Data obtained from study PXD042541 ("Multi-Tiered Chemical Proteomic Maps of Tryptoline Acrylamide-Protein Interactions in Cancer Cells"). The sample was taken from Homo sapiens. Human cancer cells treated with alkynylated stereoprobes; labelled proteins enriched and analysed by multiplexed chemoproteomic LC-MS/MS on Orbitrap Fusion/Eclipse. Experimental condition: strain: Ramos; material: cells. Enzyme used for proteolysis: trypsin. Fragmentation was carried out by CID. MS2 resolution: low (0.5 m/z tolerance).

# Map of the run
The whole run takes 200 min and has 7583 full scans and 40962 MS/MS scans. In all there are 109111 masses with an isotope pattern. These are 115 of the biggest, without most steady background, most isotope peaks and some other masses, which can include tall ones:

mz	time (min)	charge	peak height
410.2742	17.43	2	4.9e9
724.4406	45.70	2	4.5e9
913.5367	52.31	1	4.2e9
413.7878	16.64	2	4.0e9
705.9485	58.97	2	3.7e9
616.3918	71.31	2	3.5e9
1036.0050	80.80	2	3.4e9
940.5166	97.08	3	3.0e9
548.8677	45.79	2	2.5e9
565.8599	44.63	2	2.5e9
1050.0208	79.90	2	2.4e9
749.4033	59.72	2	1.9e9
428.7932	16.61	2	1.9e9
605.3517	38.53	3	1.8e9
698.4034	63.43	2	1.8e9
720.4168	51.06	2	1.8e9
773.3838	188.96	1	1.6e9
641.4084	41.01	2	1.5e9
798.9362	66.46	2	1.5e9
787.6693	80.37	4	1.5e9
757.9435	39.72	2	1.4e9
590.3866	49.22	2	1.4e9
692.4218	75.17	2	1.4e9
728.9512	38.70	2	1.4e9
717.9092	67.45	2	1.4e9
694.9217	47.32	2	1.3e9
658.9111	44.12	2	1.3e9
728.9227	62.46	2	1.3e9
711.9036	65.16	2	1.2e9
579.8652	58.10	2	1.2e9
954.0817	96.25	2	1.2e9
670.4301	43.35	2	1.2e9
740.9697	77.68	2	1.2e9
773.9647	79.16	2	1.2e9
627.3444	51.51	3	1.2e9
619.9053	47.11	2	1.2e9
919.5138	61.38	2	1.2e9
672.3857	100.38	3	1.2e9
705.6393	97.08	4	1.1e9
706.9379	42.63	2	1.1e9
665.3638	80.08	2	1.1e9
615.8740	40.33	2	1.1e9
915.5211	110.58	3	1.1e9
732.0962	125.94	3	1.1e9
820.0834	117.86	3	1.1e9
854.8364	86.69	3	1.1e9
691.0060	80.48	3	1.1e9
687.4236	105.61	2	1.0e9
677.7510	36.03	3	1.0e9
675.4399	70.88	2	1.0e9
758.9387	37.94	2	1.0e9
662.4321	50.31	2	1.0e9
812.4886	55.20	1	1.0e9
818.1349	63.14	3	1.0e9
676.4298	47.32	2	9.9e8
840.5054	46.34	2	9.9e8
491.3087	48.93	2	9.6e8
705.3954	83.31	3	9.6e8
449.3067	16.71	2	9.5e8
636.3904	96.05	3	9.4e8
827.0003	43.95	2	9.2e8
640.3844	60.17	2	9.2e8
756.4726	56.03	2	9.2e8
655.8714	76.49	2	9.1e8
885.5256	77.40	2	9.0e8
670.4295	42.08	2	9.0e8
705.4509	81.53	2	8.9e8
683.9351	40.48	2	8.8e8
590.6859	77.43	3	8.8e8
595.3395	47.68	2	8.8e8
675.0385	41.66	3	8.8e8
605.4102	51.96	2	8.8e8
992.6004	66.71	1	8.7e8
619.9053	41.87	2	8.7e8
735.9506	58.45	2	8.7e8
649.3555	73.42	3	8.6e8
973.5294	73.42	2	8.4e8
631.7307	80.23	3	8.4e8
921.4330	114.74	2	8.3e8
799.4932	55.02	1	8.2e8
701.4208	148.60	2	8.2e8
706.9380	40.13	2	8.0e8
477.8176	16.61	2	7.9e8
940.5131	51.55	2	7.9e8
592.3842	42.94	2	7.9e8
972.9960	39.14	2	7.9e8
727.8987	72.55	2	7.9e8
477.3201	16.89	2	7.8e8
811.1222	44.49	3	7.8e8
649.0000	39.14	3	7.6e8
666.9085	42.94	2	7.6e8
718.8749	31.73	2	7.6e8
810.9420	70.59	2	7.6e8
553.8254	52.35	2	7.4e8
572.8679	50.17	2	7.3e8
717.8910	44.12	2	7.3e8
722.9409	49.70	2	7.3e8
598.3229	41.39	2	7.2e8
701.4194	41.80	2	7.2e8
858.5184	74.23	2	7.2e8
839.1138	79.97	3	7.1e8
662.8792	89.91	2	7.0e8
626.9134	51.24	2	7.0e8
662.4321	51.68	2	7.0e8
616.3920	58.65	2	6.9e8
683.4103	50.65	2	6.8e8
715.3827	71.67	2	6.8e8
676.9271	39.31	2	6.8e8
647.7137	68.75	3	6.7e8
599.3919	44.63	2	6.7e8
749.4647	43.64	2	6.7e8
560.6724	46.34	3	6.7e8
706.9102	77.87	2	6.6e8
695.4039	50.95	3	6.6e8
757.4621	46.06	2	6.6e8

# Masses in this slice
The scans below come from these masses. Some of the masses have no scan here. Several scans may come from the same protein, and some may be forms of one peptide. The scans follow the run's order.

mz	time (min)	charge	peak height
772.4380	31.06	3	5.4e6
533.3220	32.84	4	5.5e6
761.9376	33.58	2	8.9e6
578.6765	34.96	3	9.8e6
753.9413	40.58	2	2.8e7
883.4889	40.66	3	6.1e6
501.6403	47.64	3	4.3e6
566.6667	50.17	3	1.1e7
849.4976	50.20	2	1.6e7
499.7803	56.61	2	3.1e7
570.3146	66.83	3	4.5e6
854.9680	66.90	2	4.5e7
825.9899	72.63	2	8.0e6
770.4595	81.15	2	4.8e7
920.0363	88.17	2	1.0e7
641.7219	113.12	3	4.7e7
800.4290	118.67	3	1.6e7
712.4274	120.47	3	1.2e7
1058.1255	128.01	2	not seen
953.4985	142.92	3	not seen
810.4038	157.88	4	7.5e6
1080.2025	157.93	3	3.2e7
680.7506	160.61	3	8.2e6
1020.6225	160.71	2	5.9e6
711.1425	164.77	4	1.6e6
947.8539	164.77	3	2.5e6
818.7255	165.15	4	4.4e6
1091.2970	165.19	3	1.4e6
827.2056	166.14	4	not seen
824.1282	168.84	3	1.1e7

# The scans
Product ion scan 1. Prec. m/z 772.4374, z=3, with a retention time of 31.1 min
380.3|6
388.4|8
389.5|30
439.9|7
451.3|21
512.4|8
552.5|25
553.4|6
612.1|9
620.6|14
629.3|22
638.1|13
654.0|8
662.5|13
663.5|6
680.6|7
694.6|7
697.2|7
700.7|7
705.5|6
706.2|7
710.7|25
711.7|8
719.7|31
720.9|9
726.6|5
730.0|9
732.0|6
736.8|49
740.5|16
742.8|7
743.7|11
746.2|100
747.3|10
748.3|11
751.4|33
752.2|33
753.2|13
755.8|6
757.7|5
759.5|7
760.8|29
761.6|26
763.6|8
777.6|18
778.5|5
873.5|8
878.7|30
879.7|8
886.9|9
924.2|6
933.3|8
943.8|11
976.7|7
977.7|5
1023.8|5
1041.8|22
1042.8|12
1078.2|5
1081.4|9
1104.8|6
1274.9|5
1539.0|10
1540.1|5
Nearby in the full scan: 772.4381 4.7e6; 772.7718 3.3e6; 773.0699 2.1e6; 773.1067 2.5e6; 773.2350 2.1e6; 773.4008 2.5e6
Peak identities: 451.3: y1, 552.5: y2, 680.6: y3, 777.6: y4, 389.5: y4++, 878.7: y5, 439.9: y5++, 1041.8: y6, 886.9: y10++, 943.8: y11++, 743.7: y14+++, 976.7: b6, 1104.8: b7, 1274.9: b9, 638.1: b9++, 719.7: b10++, 1539.0: b11, 933.3: b14++, 759.5: y4-H2O, 1023.8: y6-H2O, 710.7: b10-H2O++, 873.5: b13-H2O++, 924.2: b14-H2O++, 662.5: y3-H2O or y12+++, 553.4: y2 13C, 778.5: y4 13C, 879.7: y5 13C, 977.7: b6 13C, 1042.8: y6 13C, 1540.1: b11 13C
Proposed peptides:
1) SQDVNK(+304.21)QGLYTPQTK(+304.21) (very high)
Protein: Kinetochore protein NDC80 homolog (NDC80, O14777)

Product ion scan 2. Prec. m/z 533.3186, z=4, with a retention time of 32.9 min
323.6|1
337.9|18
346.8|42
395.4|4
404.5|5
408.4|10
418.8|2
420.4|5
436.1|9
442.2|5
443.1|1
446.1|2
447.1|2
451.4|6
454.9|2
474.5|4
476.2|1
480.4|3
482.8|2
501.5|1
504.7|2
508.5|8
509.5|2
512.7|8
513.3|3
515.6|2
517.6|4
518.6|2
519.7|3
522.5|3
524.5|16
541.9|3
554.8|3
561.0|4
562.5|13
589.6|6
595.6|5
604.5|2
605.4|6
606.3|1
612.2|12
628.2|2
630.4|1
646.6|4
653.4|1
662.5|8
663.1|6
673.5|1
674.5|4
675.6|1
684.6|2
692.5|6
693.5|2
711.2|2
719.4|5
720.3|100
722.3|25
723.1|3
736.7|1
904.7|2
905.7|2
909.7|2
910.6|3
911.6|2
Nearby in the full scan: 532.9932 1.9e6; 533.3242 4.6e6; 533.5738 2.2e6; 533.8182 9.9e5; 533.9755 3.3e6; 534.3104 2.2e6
Peak identities: nothing assigned
Proposed peptides: no peptide assigned

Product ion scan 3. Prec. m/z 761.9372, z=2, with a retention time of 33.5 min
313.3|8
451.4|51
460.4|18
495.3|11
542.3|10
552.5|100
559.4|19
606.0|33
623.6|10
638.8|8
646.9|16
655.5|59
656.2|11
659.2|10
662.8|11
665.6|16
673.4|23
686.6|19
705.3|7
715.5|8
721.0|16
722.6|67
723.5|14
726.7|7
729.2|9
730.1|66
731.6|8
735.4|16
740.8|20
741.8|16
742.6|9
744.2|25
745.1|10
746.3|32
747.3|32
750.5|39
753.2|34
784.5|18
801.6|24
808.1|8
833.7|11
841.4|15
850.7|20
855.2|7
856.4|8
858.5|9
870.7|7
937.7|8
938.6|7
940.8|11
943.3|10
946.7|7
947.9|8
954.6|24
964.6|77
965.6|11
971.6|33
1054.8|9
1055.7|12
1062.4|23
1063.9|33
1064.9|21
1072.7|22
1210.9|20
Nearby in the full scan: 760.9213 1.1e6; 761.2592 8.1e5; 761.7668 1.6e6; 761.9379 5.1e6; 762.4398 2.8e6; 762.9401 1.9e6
Peak identities: 451.4: y1, 552.5: y2, 665.6: y3, 722.6: y4, 850.7: y5, 964.6: y6, 1063.9: y7, 1210.9: y8, 606.0: y8++, 705.3: y10++, 313.3: b3, 460.4: b4, 559.4: b5, 673.4: b6, 801.6: b7, 858.5: b8, 971.6: b9, 1072.7: b10, 946.7: y6-H2O, 542.3: b5-NH3, 784.5: b7-NH3, 841.4: b8-NH3, 954.6: b9-NH3, 1055.7: b10-NH3, 655.5: y9++ or b6-H2O, 753.2: p-H2O++, 723.5: y4 13C, 965.6: y6 13C, 1064.9: y7 13C
Proposed peptides:
1) NVVM(+15.99)VNQGLTK(+304.21) (very high)
Protein: G2/mitotic-specific cyclin-B1 (CCNB1, P14635)

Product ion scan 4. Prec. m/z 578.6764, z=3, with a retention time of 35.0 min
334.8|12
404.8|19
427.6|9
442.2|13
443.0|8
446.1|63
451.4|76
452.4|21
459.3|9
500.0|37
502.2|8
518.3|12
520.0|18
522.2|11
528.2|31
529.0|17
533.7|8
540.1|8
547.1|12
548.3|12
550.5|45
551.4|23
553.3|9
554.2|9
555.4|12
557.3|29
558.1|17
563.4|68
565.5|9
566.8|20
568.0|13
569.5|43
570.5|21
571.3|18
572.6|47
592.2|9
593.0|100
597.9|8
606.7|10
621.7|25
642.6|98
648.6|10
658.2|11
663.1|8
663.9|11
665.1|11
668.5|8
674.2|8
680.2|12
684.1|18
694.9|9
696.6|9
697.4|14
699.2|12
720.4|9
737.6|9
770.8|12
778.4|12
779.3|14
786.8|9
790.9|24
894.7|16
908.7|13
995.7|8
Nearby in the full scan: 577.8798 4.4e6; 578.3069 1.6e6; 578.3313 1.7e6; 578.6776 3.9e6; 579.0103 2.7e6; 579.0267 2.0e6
Peak identities: 451.4: y1, 550.5: y2, 555.4: b2, 668.5: b3, 334.8: b3++, 500.0: b7++, 528.2: b8++, 593.0: b9++, 642.6: b10++, 442.2: b1 or b6++, 572.6: p-H2O+++, 452.4: y1 13C
Proposed peptides:
1) (+304.21)-HLLSAGDGEVK(+304.21) (very high)
Protein: THO complex subunit 6 (THOC6, Q86W42)

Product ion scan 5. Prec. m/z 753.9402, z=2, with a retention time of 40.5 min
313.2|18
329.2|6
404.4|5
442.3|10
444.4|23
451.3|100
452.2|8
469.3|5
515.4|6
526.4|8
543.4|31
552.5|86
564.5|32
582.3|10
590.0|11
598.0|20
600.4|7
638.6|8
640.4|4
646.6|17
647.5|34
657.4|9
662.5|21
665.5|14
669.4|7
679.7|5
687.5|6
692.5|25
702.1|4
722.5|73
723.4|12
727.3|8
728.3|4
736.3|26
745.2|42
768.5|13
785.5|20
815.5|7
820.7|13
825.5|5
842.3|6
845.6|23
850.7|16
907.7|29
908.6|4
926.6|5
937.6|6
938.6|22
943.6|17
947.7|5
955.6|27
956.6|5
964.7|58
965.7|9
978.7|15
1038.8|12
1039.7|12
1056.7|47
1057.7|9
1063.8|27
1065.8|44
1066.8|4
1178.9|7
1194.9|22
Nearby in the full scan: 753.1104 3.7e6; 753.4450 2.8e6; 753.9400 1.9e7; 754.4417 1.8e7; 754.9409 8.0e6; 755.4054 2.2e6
Against scan 3, the neutral mass is about 15.99 Da lighter. Shared peaks include that scan's b3, y1, y2, y3, y4, y5, y6 and y7. Shifted by that mass: that scan's b4 to 444.4, b5 to 543.4, b6 to 657.4, b7 to 785.5, b9 to 955.6.
Peak identities: 451.3: y1, 552.5: y2, 665.5: y3, 722.5: y4, 850.7: y5, 964.7: y6, 1063.8: y7, 1194.9: y8, 598.0: y8++, 313.2: b3, 444.4: b4, 543.4: b5, 657.4: b6, 785.5: b7, 955.6: b9, 1056.7: b10, 947.7: y6-NH3, 638.6: y9-H2O++, 526.4: b5-NH3, 640.4: b6-NH3, 768.5: b7-NH3, 825.5: b8-NH3, 937.6: b9-H2O, 938.6: b9-NH3, 1039.7: b10-NH3, 515.4: a5, 647.5: y9++ or y3-H2O, 745.2: p-H2O++, 452.2: y1 13C, 723.4: y4 13C, 956.6: b9 13C, 965.7: y6 13C, 1057.7: b10 13C
Proposed peptides:
1) NVVMVNQGLTK(+304.21) (very high)
Protein: G2/mitotic-specific cyclin-B1 (CCNB1, P14635)

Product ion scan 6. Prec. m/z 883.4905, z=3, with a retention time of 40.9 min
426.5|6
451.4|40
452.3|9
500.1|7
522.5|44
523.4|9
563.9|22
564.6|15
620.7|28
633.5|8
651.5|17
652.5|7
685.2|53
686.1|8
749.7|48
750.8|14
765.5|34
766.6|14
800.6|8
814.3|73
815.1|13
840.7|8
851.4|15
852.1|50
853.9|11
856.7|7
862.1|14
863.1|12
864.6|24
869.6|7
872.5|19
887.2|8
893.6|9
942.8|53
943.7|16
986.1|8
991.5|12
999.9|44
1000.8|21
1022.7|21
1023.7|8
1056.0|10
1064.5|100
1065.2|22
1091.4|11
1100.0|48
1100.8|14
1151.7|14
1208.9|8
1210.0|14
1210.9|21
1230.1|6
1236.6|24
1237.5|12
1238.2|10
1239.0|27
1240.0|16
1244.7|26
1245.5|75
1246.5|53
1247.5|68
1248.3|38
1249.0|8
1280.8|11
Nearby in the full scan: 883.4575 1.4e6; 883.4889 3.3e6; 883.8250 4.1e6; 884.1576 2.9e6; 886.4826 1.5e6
Peak identities: 451.4: y1, 522.5: y2, 651.5: y3, 765.5: y4, 893.6: y5, 1022.7: y6, 1151.7: y7, 1280.8: y8, 426.5: b2++, 500.1: b3++, 563.9: b4++, 620.7: b5++, 685.2: b6++, 749.7: b7++, 814.3: b8++, 942.8: b10++, 999.9: b11++, 1064.5: b12++, 1100.0: b13++, 633.5: y3-H2O, 869.6: b9-H2O++, 452.3: y1 13C, 523.4: y2 13C, 652.5: y3 13C, 766.6: y4 13C, 1023.7: y6 13C
Proposed peptides:
1) (+304.21)-K(+304.21)NFQLEEEEQNEAK(+304.21) (very high)
Protein: NEDD8 ultimate buster 1 (NUB1, Q9Y5A7)

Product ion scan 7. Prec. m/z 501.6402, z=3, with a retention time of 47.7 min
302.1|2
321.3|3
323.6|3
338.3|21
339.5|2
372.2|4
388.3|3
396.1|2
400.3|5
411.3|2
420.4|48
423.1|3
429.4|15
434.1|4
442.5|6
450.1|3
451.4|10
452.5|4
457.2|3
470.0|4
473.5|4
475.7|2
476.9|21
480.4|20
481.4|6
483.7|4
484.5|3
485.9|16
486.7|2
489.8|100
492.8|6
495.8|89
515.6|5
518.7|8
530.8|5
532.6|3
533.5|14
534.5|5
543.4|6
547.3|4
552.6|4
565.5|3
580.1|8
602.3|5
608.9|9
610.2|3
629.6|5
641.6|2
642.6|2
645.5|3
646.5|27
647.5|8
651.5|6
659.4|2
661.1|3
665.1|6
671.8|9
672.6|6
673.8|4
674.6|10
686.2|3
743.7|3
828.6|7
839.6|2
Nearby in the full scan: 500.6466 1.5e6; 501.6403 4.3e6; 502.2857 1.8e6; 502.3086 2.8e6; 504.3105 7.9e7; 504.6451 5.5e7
Peak identities: 602.3: y5, 828.6: y7, 338.3: b3++, 451.4: b5++, 495.8: p-H2O+++
Proposed peptides:
1) (+304.21)-RVDLLEQVAR (high)
Protein: Nesprin-3 (SYNE3, Q6ZMZ3)

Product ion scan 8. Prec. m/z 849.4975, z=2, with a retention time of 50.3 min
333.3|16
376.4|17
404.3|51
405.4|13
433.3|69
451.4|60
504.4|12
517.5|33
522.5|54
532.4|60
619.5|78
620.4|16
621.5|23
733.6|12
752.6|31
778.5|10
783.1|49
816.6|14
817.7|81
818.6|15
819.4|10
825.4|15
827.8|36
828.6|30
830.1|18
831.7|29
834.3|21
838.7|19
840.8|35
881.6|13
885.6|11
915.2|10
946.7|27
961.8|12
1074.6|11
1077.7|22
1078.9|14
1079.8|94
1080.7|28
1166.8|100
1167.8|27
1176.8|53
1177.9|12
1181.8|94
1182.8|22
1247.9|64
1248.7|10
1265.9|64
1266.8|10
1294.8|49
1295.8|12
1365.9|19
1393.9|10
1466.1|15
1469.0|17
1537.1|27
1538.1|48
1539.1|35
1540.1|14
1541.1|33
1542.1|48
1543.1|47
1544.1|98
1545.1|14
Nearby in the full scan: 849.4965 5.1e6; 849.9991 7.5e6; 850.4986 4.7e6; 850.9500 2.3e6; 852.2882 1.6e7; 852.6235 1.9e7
Peak identities: 451.4: y1, 522.5: y2, 621.5: y3, 752.6: y4, 881.6: y5, 1079.8: y7, 1166.8: y8, 1265.9: y9, 433.3: b1, 532.4: b2, 619.5: b3, 817.7: b5, 946.7: b6, 1077.7: b7, 1176.8: b8, 1247.9: b9, 504.4: a2 or y2-H2O, 840.8: p-H2O++, 620.4: b3 13C, 818.6: b5 13C, 1078.9: b7 13C, 1080.7: y7 13C, 1167.8: y8 13C, 1177.9: b8 13C, 1248.7: b9 13C, 1266.8: y9 13C
Proposed peptides:
1) (+304.21)-QVSPTEMVAK(+304.21) (very high)
Protein: BEN domain-containing protein 3 (BEND3, Q5T5X7)

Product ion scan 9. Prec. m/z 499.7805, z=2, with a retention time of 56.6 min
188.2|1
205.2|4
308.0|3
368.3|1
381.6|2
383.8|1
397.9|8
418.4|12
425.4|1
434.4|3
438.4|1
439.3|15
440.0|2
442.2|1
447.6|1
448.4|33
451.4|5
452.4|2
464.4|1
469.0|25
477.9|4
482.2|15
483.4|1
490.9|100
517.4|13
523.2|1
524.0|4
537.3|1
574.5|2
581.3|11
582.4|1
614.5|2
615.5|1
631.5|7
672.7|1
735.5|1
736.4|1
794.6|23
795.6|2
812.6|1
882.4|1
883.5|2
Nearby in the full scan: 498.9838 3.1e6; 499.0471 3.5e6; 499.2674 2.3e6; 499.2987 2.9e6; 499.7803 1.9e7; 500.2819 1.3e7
Peak identities: nothing assigned
Proposed peptides: not identified

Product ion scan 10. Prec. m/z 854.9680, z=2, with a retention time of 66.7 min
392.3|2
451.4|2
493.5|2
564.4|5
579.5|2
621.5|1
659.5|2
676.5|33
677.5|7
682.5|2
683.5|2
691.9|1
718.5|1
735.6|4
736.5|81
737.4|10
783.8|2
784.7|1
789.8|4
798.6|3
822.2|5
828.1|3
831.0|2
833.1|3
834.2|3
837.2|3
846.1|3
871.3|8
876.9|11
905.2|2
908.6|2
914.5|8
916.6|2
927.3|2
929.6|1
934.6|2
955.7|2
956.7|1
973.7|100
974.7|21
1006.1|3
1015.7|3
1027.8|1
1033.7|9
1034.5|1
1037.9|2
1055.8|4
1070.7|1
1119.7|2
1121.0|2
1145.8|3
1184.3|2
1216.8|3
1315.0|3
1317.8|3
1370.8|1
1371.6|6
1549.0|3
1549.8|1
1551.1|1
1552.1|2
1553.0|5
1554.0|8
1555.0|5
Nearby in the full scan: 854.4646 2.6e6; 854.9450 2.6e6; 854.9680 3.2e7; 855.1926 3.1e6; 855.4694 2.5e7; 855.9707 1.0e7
Peak identities: 676.5: y6, 973.7: y9, 1145.8: y11, 1216.8: y12, 1317.8: y13, 392.3: b1, 493.5: b2, 736.5: b5, 934.6: b7, 1033.7: b8, 955.7: y9-H2O, 916.6: b7-H2O, 1015.7: b8-H2O, 846.1: p-H2O++, 677.5: y6 13C, 737.4: b5 13C, 974.7: y9 13C, 1034.5: b8 13C
Proposed peptides:
1) (+304.21)-STAGDPTVPGSLFR (very high)
Protein: Conserved oligomeric Golgi complex subunit 1 (COG1, Q8WTW3)

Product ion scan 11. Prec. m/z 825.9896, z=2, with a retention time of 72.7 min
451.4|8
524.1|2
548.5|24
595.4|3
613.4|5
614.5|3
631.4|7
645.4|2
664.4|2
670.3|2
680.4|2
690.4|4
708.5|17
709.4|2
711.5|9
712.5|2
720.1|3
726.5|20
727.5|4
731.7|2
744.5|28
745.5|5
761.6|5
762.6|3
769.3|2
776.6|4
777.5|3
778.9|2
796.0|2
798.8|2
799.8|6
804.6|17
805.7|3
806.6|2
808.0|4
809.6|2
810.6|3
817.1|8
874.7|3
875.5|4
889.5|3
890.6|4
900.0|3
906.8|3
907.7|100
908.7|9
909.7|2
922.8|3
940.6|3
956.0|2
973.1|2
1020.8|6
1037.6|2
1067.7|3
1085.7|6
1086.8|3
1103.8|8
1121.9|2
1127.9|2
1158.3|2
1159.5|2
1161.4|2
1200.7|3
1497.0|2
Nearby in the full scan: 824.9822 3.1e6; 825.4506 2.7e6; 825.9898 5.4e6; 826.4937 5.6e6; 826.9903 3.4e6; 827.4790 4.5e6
Peak identities: 451.4: y1, 548.5: y2, 711.5: y3, 810.6: y4, 907.7: y5, 1020.8: y6, 720.1: y10++, 776.6: y11++, 631.4: b6, 744.5: b7, 940.6: b9, 1200.7: b11, 890.6: y5-NH3, 613.4: b6-H2O, 726.5: b7-H2O, 1085.7: b10-H2O, 817.1: p-H2O++, 712.5: y3 13C, 727.5: b7-H2O 13C, 745.5: b7 13C, 908.7: y5 13C, 1086.8: b10-H2O 13C
Proposed peptides:
1) VIDTTTLPVYPK(+304.21) (very high)
Protein: Oxysterol-binding protein-related protein 10 (OSBPL10, Q9BXB5)

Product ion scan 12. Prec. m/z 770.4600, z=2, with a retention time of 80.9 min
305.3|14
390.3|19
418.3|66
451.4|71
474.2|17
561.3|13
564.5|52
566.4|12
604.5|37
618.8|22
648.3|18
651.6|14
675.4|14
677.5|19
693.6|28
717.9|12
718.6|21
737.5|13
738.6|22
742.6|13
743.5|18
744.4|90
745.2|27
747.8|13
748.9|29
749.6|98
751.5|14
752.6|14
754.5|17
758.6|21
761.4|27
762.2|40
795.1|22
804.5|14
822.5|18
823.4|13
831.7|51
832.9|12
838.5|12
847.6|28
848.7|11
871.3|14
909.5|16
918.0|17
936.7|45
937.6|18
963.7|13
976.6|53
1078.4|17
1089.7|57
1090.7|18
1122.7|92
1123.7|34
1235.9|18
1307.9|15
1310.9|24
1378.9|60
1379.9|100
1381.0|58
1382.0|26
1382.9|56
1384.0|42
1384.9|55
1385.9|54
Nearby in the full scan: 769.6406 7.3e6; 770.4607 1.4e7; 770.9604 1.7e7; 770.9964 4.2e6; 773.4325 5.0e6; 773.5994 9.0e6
Peak identities: 451.4: y1, 564.5: y2, 693.6: y3, 822.5: y4, 936.7: y5, 1122.7: y6, 418.3: b1, 604.5: b2, 718.6: b3, 847.6: b4, 976.6: b5, 1089.7: b6, 390.3: a1, 761.4: p-H2O++, 848.7: b4 13C, 937.6: y5 13C, 1090.7: b6 13C, 1123.7: y6 13C
Proposed peptides:
1) (+304.21)-LWNEELK(+304.21) (very high)
Protein: Kinetochore protein NDC80 homolog (NDC80, O14777)

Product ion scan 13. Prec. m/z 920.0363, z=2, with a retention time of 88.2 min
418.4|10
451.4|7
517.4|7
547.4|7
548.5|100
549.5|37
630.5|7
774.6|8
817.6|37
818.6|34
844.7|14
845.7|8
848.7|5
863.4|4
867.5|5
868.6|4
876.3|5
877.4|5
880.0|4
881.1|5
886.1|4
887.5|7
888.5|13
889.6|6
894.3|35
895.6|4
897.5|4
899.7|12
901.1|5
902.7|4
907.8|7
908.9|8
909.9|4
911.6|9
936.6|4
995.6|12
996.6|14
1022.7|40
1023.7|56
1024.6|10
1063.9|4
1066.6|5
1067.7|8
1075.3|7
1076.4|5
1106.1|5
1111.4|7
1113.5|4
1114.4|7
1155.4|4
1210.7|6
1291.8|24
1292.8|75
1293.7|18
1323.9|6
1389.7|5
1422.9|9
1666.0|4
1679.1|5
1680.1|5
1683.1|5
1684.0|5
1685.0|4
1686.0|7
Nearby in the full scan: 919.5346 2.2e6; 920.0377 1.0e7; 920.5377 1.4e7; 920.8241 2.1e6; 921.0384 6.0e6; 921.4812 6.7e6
Peak identities: 451.4: y1, 548.5: y2, 817.6: y5, 418.4: b1, 517.4: b2, 630.5: b3, 1022.7: b6, 1291.8: b9, 549.5: y2 13C
Proposed peptides:
1) (+304.21)-LVLNYDPGDPK(+304.21) (very high)
Protein: E3 ubiquitin-protein ligase MSL2 (MSL2, Q9HCI7)

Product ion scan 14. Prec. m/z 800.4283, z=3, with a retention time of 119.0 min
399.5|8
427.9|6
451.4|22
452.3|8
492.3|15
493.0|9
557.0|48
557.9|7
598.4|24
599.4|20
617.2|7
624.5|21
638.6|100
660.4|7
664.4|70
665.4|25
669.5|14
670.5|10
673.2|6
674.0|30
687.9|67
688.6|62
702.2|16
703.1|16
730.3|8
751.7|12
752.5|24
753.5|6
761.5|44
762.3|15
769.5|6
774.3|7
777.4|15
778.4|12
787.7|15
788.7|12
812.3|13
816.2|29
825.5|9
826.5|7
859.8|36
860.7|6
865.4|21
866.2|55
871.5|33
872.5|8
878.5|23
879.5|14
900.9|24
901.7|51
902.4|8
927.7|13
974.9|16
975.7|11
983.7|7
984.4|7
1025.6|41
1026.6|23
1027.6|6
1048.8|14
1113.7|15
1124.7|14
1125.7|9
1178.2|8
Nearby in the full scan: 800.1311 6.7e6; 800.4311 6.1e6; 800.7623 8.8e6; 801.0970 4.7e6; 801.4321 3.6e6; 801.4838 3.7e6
Peak identities: 664.4: y6, 777.4: y7, 878.5: y8, 1025.6: y9, 1124.7: y10, 660.4: b3, 399.5: b4++, 427.9: b5++, 983.7: b6, 492.3: b6++, 557.0: b7++, 638.6: b8++, 687.9: b9++, 761.5: b10++, 812.3: b11++, 752.5: b10-H2O++, 859.8: b12-H2O++, 769.5: a4, 665.4: y6 13C, 879.5: y8 13C, 1026.6: y9 13C, 1125.7: y10 13C
Proposed peptides:
1) (+304.21)-LLEHGEEYVFTLPSAYAR (very high)
Protein: Oxysterol-binding protein-related protein 10 (OSBPL10, Q9BXB5)

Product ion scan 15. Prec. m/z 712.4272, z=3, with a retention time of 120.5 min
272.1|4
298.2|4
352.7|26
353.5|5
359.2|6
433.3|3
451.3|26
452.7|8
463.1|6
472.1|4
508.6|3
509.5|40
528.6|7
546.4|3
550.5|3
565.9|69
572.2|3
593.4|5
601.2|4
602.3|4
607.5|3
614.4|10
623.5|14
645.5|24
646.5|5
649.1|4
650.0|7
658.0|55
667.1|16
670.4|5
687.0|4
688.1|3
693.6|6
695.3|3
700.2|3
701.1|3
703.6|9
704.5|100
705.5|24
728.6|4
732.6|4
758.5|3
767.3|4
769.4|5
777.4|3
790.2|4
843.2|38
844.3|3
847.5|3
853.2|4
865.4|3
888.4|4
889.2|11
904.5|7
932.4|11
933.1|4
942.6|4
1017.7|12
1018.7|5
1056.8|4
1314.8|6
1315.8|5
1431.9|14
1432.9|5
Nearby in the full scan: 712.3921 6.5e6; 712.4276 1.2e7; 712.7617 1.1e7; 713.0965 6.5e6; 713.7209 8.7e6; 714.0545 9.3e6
Peak identities: 451.3: y1, 550.5: y2, 704.5: y4, 352.7: y4++, 433.3: b1, 546.4: b2, 645.5: b3, 732.6: b4, 847.5: b5, 904.5: b6, 1017.7: b7, 509.5: b7++, 565.9: b8++, 623.5: b9++, 667.1: b10++, 1431.9: b11, 843.2: b14++, 614.4: b9-H2O++, 1314.8: b10-H2O, 658.0: b10-H2O++, 646.5: b3 13C, 705.5: y4 13C, 1018.7: b7 13C, 1315.8: b10-H2O 13C, 1432.9: b11 13C
Proposed peptides:
1) (+304.21)-QLVSDGLLDSVPGVK(+304.21) (very high)
Protein: BEN domain-containing protein 3 (BEND3, Q5T5X7)

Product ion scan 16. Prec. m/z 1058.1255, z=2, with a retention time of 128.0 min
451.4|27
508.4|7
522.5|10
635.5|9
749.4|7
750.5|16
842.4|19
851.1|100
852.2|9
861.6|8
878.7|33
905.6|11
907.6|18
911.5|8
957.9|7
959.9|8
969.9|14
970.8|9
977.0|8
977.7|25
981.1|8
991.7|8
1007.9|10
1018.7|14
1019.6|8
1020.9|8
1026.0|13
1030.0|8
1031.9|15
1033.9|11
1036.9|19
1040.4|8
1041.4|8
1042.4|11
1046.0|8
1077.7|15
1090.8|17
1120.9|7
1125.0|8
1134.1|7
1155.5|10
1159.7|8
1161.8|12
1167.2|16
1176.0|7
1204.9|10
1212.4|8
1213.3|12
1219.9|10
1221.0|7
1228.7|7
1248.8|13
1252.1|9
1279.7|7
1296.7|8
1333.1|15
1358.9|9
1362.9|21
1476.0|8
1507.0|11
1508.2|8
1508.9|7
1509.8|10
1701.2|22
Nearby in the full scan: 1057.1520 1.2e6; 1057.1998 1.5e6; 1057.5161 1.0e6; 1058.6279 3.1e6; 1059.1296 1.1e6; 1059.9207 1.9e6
Peak identities: 451.4: y1, 522.5: y2, 635.5: y3, 750.5: y4, 878.7: y5, 977.7: y6, 1090.8: y7, 1161.8: y8, 1248.8: y9, 1362.9: y10, 1476.0: y11, 1701.2: y13, 851.1: y13++, 907.6: y14++, 861.6: y5-NH3, 1120.9: b11-H2O, 1219.9: b12-H2O, 1221.0: b12-H2O 13C
Proposed peptides:
1) ISTLPQLNSALVQDLAK(+304.21) (very high)
Protein: G2/mitotic-specific cyclin-B1 (CCNB1, P14635)

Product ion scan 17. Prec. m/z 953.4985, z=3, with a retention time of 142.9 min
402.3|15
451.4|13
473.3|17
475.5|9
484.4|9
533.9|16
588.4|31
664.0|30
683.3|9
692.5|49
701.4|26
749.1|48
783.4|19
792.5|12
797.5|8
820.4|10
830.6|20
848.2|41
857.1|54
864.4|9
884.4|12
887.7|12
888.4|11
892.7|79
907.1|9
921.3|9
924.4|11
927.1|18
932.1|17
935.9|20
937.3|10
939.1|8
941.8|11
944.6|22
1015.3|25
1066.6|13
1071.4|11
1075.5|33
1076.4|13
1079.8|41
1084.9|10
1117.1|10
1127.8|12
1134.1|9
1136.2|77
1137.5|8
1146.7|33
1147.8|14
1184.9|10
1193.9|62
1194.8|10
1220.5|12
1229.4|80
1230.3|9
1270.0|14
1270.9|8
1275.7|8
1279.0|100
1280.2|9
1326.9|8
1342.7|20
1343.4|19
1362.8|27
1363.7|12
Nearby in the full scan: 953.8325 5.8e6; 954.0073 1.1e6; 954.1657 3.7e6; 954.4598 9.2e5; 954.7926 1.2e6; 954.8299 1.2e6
Peak identities: 402.3: y3, 473.3: y4, 588.4: y5, 701.4: y6, 830.6: y7, 944.6: y8, 1075.5: y9, 1146.7: y10, 1275.7: y11, 1362.8: y12, 797.5: b4, 1084.9: b7, 1326.9: b9, 664.0: b9++, 692.5: b10++, 749.1: b11++, 792.5: b12++, 857.1: b13++, 892.7: b14++, 1015.3: b16++, 1079.8: b17++, 1136.2: b18++, 1193.9: b19++, 1229.4: b20++, 1279.0: b21++, 1342.7: b22++, 848.2: b13-H2O++, 1184.9: b19-H2O++, 1076.4: y9 13C, 1147.8: y10 13C, 1363.7: y12 13C
Proposed peptides:
1) (+304.21)-HLLESTVNQGLSEAMNELDAVQR (very high)
Protein: Kinetochore protein NDC80 homolog (NDC80, O14777)

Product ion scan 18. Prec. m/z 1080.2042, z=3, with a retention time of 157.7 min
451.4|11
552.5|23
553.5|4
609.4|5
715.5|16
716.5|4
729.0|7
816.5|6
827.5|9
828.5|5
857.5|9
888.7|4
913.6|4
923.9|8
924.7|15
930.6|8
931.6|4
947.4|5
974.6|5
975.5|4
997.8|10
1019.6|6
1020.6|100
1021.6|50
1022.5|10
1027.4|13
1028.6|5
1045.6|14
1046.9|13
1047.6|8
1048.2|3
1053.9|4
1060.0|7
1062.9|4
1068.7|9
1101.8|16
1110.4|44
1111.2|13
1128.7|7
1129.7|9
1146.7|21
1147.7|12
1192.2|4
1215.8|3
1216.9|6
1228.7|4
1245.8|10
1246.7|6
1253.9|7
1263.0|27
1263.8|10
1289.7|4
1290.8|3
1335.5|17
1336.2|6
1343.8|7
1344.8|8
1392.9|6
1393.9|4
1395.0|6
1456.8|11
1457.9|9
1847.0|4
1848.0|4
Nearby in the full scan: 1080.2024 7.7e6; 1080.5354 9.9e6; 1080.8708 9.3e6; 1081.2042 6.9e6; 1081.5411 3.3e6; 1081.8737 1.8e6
Peak identities: 451.4: y1, 552.5: y2, 715.5: y3, 816.5: y4, 930.6: y5, 1045.6: y6, 1146.7: y7, 1245.8: y8, 1392.9: y9, 1110.4: y17++, 857.5: b4, 1020.6: b5, 1343.8: b8, 1456.8: b9, 888.7: b12++, 1847.0: b13, 997.8: b14++, 1263.0: b19++, 913.6: y5-NH3, 1128.7: y7-H2O, 1129.7: y7-NH3, 1228.7: y8-NH3, 553.5: y2 13C, 716.5: y3 13C, 931.6: y5 13C, 1021.6: b5 13C, 1147.7: y7 13C, 1246.7: y8 13C, 1393.9: y9 13C, 1457.9: b9 13C, 1848.0: b13 13C
Proposed peptides:
1) (+304.21)-YEEMYPPEIGDFAFVTDNTYTK(+304.21) (very high)
Protein: G2/mitotic-specific cyclin-B1 (CCNB1, P14635)

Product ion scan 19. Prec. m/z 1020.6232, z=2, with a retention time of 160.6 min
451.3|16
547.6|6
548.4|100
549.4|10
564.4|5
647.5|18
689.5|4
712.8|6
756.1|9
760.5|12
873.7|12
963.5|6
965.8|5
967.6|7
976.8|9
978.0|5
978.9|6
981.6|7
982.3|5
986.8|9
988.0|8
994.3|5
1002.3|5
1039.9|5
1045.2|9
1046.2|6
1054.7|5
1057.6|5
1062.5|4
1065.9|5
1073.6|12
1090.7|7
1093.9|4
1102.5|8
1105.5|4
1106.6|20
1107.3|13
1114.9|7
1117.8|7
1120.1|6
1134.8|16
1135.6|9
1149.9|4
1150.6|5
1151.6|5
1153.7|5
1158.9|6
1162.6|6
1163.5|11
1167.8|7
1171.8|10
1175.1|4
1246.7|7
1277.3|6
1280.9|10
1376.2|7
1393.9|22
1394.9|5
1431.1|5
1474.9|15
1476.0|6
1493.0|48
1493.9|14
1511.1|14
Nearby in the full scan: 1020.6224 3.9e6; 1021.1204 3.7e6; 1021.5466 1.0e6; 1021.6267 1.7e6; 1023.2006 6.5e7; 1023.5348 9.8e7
Peak identities: 451.3: y1, 548.4: y2, 647.5: y3, 760.5: y4, 873.7: y5, 986.8: y6, 1171.8: y8, 1511.1: y11, 756.1: y11++, 1054.7: b10, 1167.8: b11, 1280.9: b12, 1393.9: b13, 1493.0: b14, 1474.9: b14-H2O, 549.4: y2 13C, 1394.9: b13 13C, 1493.9: b14 13C
Proposed peptides:
1) TSLEVPEINALLLVPK(+304.21) (very high)
Protein: THO complex subunit 6 (THOC6, Q86W42)

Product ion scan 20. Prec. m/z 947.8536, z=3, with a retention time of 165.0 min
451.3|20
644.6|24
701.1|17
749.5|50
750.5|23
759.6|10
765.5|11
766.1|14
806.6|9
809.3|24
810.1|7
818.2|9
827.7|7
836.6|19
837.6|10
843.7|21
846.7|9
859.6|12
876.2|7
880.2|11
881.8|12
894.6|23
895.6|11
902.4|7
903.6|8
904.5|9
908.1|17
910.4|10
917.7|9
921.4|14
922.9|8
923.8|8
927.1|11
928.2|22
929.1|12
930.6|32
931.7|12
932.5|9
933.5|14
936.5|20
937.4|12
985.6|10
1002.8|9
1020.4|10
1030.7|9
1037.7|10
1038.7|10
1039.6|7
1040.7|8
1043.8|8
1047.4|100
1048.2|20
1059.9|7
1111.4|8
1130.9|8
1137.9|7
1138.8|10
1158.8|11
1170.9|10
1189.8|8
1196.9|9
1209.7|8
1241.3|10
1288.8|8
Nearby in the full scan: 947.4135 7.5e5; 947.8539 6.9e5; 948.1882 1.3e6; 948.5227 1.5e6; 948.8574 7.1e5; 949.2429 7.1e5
Peak identities: 451.3: y1, 749.5: y4, 836.6: y5, 1037.7: y7, 1138.8: y8, 759.6: b4, 846.7: b5, 917.7: b6, 1030.7: b7, 1158.8: b8, 701.1: b10++, 765.5: b11++, 809.3: b12++, 1047.4: b17++, 843.7: b13-H2O++, 750.5: y4 13C, 837.6: y5 13C
Proposed peptides:
1) (+304.21)-ELLVSALQELESSTSNSPSNK(+304.21) (very high)
Protein: Conserved oligomeric Golgi complex subunit 1 (COG1, Q8WTW3)

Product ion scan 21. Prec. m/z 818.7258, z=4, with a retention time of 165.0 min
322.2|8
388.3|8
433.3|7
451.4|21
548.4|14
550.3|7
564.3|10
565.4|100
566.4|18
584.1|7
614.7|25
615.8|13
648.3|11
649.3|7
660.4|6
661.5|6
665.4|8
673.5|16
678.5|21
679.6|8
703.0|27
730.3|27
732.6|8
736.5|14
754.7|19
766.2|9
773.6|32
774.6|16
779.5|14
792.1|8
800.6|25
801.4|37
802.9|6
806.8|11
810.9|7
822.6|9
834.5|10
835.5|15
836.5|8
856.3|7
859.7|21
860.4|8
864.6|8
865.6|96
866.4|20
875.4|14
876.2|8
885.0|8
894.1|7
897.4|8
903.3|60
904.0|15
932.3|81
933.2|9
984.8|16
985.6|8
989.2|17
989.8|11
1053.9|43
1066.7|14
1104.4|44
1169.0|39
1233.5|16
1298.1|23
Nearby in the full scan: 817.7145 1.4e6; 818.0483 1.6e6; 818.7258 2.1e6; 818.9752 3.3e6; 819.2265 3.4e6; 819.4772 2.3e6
Peak identities: 451.4: y1, 565.4: y2, 678.5: y3, 584.1: y7++, 865.6: b5, 754.7: b8++, 875.4: b10++, 932.3: b11++, 989.2: b12++, 1053.9: b13++, 1104.4: b14++, 1169.0: b15++, 1233.5: b16++, 1298.1: b17++, 548.4: y2-NH3, 660.4: y3-H2O, 661.5: y3-NH3, 566.4: y2 13C, 679.6: y3 13C
Proposed peptides:
1) (+304.21)-AQVYVPLK(+304.21)ELLNETEEEINK(+304.21) (very high)
Protein: Kinetochore protein NDC80 homolog (NDC80, O14777)

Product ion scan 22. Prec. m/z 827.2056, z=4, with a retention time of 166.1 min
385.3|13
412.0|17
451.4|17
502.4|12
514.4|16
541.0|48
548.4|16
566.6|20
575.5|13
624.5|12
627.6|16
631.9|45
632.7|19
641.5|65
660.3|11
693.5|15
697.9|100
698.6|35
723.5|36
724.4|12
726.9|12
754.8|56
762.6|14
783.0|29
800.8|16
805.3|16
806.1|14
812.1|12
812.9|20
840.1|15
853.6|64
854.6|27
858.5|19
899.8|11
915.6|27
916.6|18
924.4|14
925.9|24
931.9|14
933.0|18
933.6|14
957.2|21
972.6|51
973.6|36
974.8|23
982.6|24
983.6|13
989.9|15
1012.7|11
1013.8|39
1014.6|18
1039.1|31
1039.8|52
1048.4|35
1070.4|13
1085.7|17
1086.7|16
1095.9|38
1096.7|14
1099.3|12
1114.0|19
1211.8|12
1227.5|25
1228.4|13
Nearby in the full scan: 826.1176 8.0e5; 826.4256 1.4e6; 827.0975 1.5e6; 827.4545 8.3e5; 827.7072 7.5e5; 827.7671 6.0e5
Peak identities: 385.3: y3, 514.4: y4, 627.6: y5, 853.6: y7, 982.6: y8, 1211.8: y10, 899.8: y16++, 957.2: y17++, 1013.8: y18++, 1070.4: y19++, 1114.0: y20++, 624.5: b3, 723.5: b4, 1048.4: b18++, 1227.5: b21++, 1039.1: b18-H2O++, 840.1: b14-H2O++ or y15-H2O++, 724.4: b4 13C, 854.6: y7 13C, 983.6: y8 13C
Proposed peptides:
1) (+304.21)-ATFVVGNSSLLDTSSVLVTQEPEIELPR (very high)
Protein: 3-hydroxy-3-methylglutaryl-coenzyme A reductase (HMGCR, P04035)

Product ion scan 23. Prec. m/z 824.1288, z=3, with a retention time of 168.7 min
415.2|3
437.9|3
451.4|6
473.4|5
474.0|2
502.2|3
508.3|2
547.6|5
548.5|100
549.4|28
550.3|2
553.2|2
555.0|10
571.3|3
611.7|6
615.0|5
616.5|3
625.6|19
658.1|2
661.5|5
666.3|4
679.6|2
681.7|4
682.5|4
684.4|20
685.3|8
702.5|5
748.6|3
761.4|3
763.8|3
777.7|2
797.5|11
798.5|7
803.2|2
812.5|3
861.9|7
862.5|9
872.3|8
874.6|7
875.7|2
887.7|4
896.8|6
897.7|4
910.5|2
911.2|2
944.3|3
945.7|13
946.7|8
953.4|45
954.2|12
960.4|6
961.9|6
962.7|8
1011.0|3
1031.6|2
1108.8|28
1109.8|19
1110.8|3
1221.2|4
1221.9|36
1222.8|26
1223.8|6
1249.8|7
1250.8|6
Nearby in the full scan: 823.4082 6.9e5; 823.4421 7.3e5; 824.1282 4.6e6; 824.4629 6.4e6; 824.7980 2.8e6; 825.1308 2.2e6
Peak identities: 451.4: y1, 548.5: y2, 661.5: y3, 748.6: y4, 1249.8: y9, 625.6: y9++, 874.6: b5, 945.7: b6, 1108.8: b7, 555.0: b7++, 1221.9: b8, 953.4: b15-H2O++, 549.4: y2 13C, 875.7: b5 13C, 946.7: b6 13C, 1109.8: b7 13C, 1222.8: b8 13C, 1250.8: y9 13C
Proposed peptides:
1) (+304.21)-LDDLLAYLPSDDSSLPK(+304.21) (very high)
Protein: Conserved oligomeric Golgi complex subunit 1 (COG1, Q8WTW3)

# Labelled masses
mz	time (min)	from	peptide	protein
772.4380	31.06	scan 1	SQDVNK(+304.21)QGLYTPQTK(+304.21)	NDC80
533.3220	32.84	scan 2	not assigned	-
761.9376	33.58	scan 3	NVVM(+15.99)VNQGLTK(+304.21)	CCNB1
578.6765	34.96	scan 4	(+304.21)-HLLSAGDGEVK(+304.21)	THOC6
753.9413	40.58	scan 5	NVVMVNQGLTK(+304.21)	CCNB1
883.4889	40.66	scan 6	(+304.21)-K(+304.21)NFQLEEEEQNEAK(+304.21)	NUB1
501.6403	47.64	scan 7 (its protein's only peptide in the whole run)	(+304.21)-RVDLLEQVAR	SYNE3 (rests on one peptide)
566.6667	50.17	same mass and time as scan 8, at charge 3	(+304.21)-QVSPTEMVAK(+304.21)	BEND3
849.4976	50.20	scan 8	(+304.21)-QVSPTEMVAK(+304.21)	BEND3
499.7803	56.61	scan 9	not assigned	-
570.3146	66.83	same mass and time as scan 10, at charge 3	(+304.21)-STAGDPTVPGSLFR	COG1
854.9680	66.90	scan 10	(+304.21)-STAGDPTVPGSLFR	COG1
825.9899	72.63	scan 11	VIDTTTLPVYPK(+304.21)	OSBPL10
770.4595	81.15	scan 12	(+304.21)-LWNEELK(+304.21)	NDC80
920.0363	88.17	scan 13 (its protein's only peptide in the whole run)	(+304.21)-LVLNYDPGDPK(+304.21)	MSL2 (rests on one peptide)
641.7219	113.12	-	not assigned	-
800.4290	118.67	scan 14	(+304.21)-LLEHGEEYVFTLPSAYAR	OSBPL10
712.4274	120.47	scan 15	(+304.21)-QLVSDGLLDSVPGVK(+304.21)	BEND3
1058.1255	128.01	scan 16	ISTLPQLNSALVQDLAK(+304.21)	CCNB1
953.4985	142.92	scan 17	(+304.21)-HLLESTVNQGLSEAMNELDAVQR	NDC80
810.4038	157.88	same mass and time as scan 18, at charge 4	(+304.21)-YEEMYPPEIGDFAFVTDNTYTK(+304.21)	CCNB1
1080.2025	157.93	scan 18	(+304.21)-YEEMYPPEIGDFAFVTDNTYTK(+304.21)	CCNB1
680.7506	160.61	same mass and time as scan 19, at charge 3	TSLEVPEINALLLVPK(+304.21)	THOC6
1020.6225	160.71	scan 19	TSLEVPEINALLLVPK(+304.21)	THOC6
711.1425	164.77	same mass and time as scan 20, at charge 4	(+304.21)-ELLVSALQELESSTSNSPSNK(+304.21)	COG1
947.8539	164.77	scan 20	(+304.21)-ELLVSALQELESSTSNSPSNK(+304.21)	COG1
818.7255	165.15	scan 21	(+304.21)-AQVYVPLK(+304.21)ELLNETEEEINK(+304.21)	NDC80
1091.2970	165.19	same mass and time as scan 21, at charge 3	(+304.21)-AQVYVPLK(+304.21)ELLNETEEEINK(+304.21)	NDC80
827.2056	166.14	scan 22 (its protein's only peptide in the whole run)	(+304.21)-ATFVVGNSSLLDTSSVLVTQEPEIELPR	HMGCR (rests on one peptide)
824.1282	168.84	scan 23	(+304.21)-LDDLLAYLPSDDSSLPK(+304.21)	COG1

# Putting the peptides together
- Scans 1, 12, 17 and 21: 4 peptides of Kinetochore protein NDC80 homolog (NDC80, O14777). These scans cover residues 21-35, 394-400, 455-474 and 540-562 of its 642 residues.
- Scans 3, 5, 16 and 18: 3 peptides of G2/mitotic-specific cyclin-B1 (CCNB1, P14635). These scans cover residues 258-279, 386-396 and 412-428 of its 433 residues.
- Scans 4 and 19: 2 peptides of THO complex subunit 6 (THOC6, Q86W42). These scans cover residues 88-98 and 122-137 of its 341 residues.
- Scans 8 and 15: 2 peptides of BEN domain-containing protein 3 (BEND3, Q5T5X7). These scans cover residues 59-73 and 230-239 of its 828 residues.
- Scans 10, 20 and 23: 3 peptides of Conserved oligomeric Golgi complex subunit 1 (COG1, Q8WTW3). These scans cover residues 443-463, 529-545 and 942-955 of its 980 residues.
- Scans 11 and 14: 2 peptides of Oxysterol-binding protein-related protein 10 (OSBPL10, Q9BXB5). These scans cover residues 580-597 and 674-685 of its 764 residues.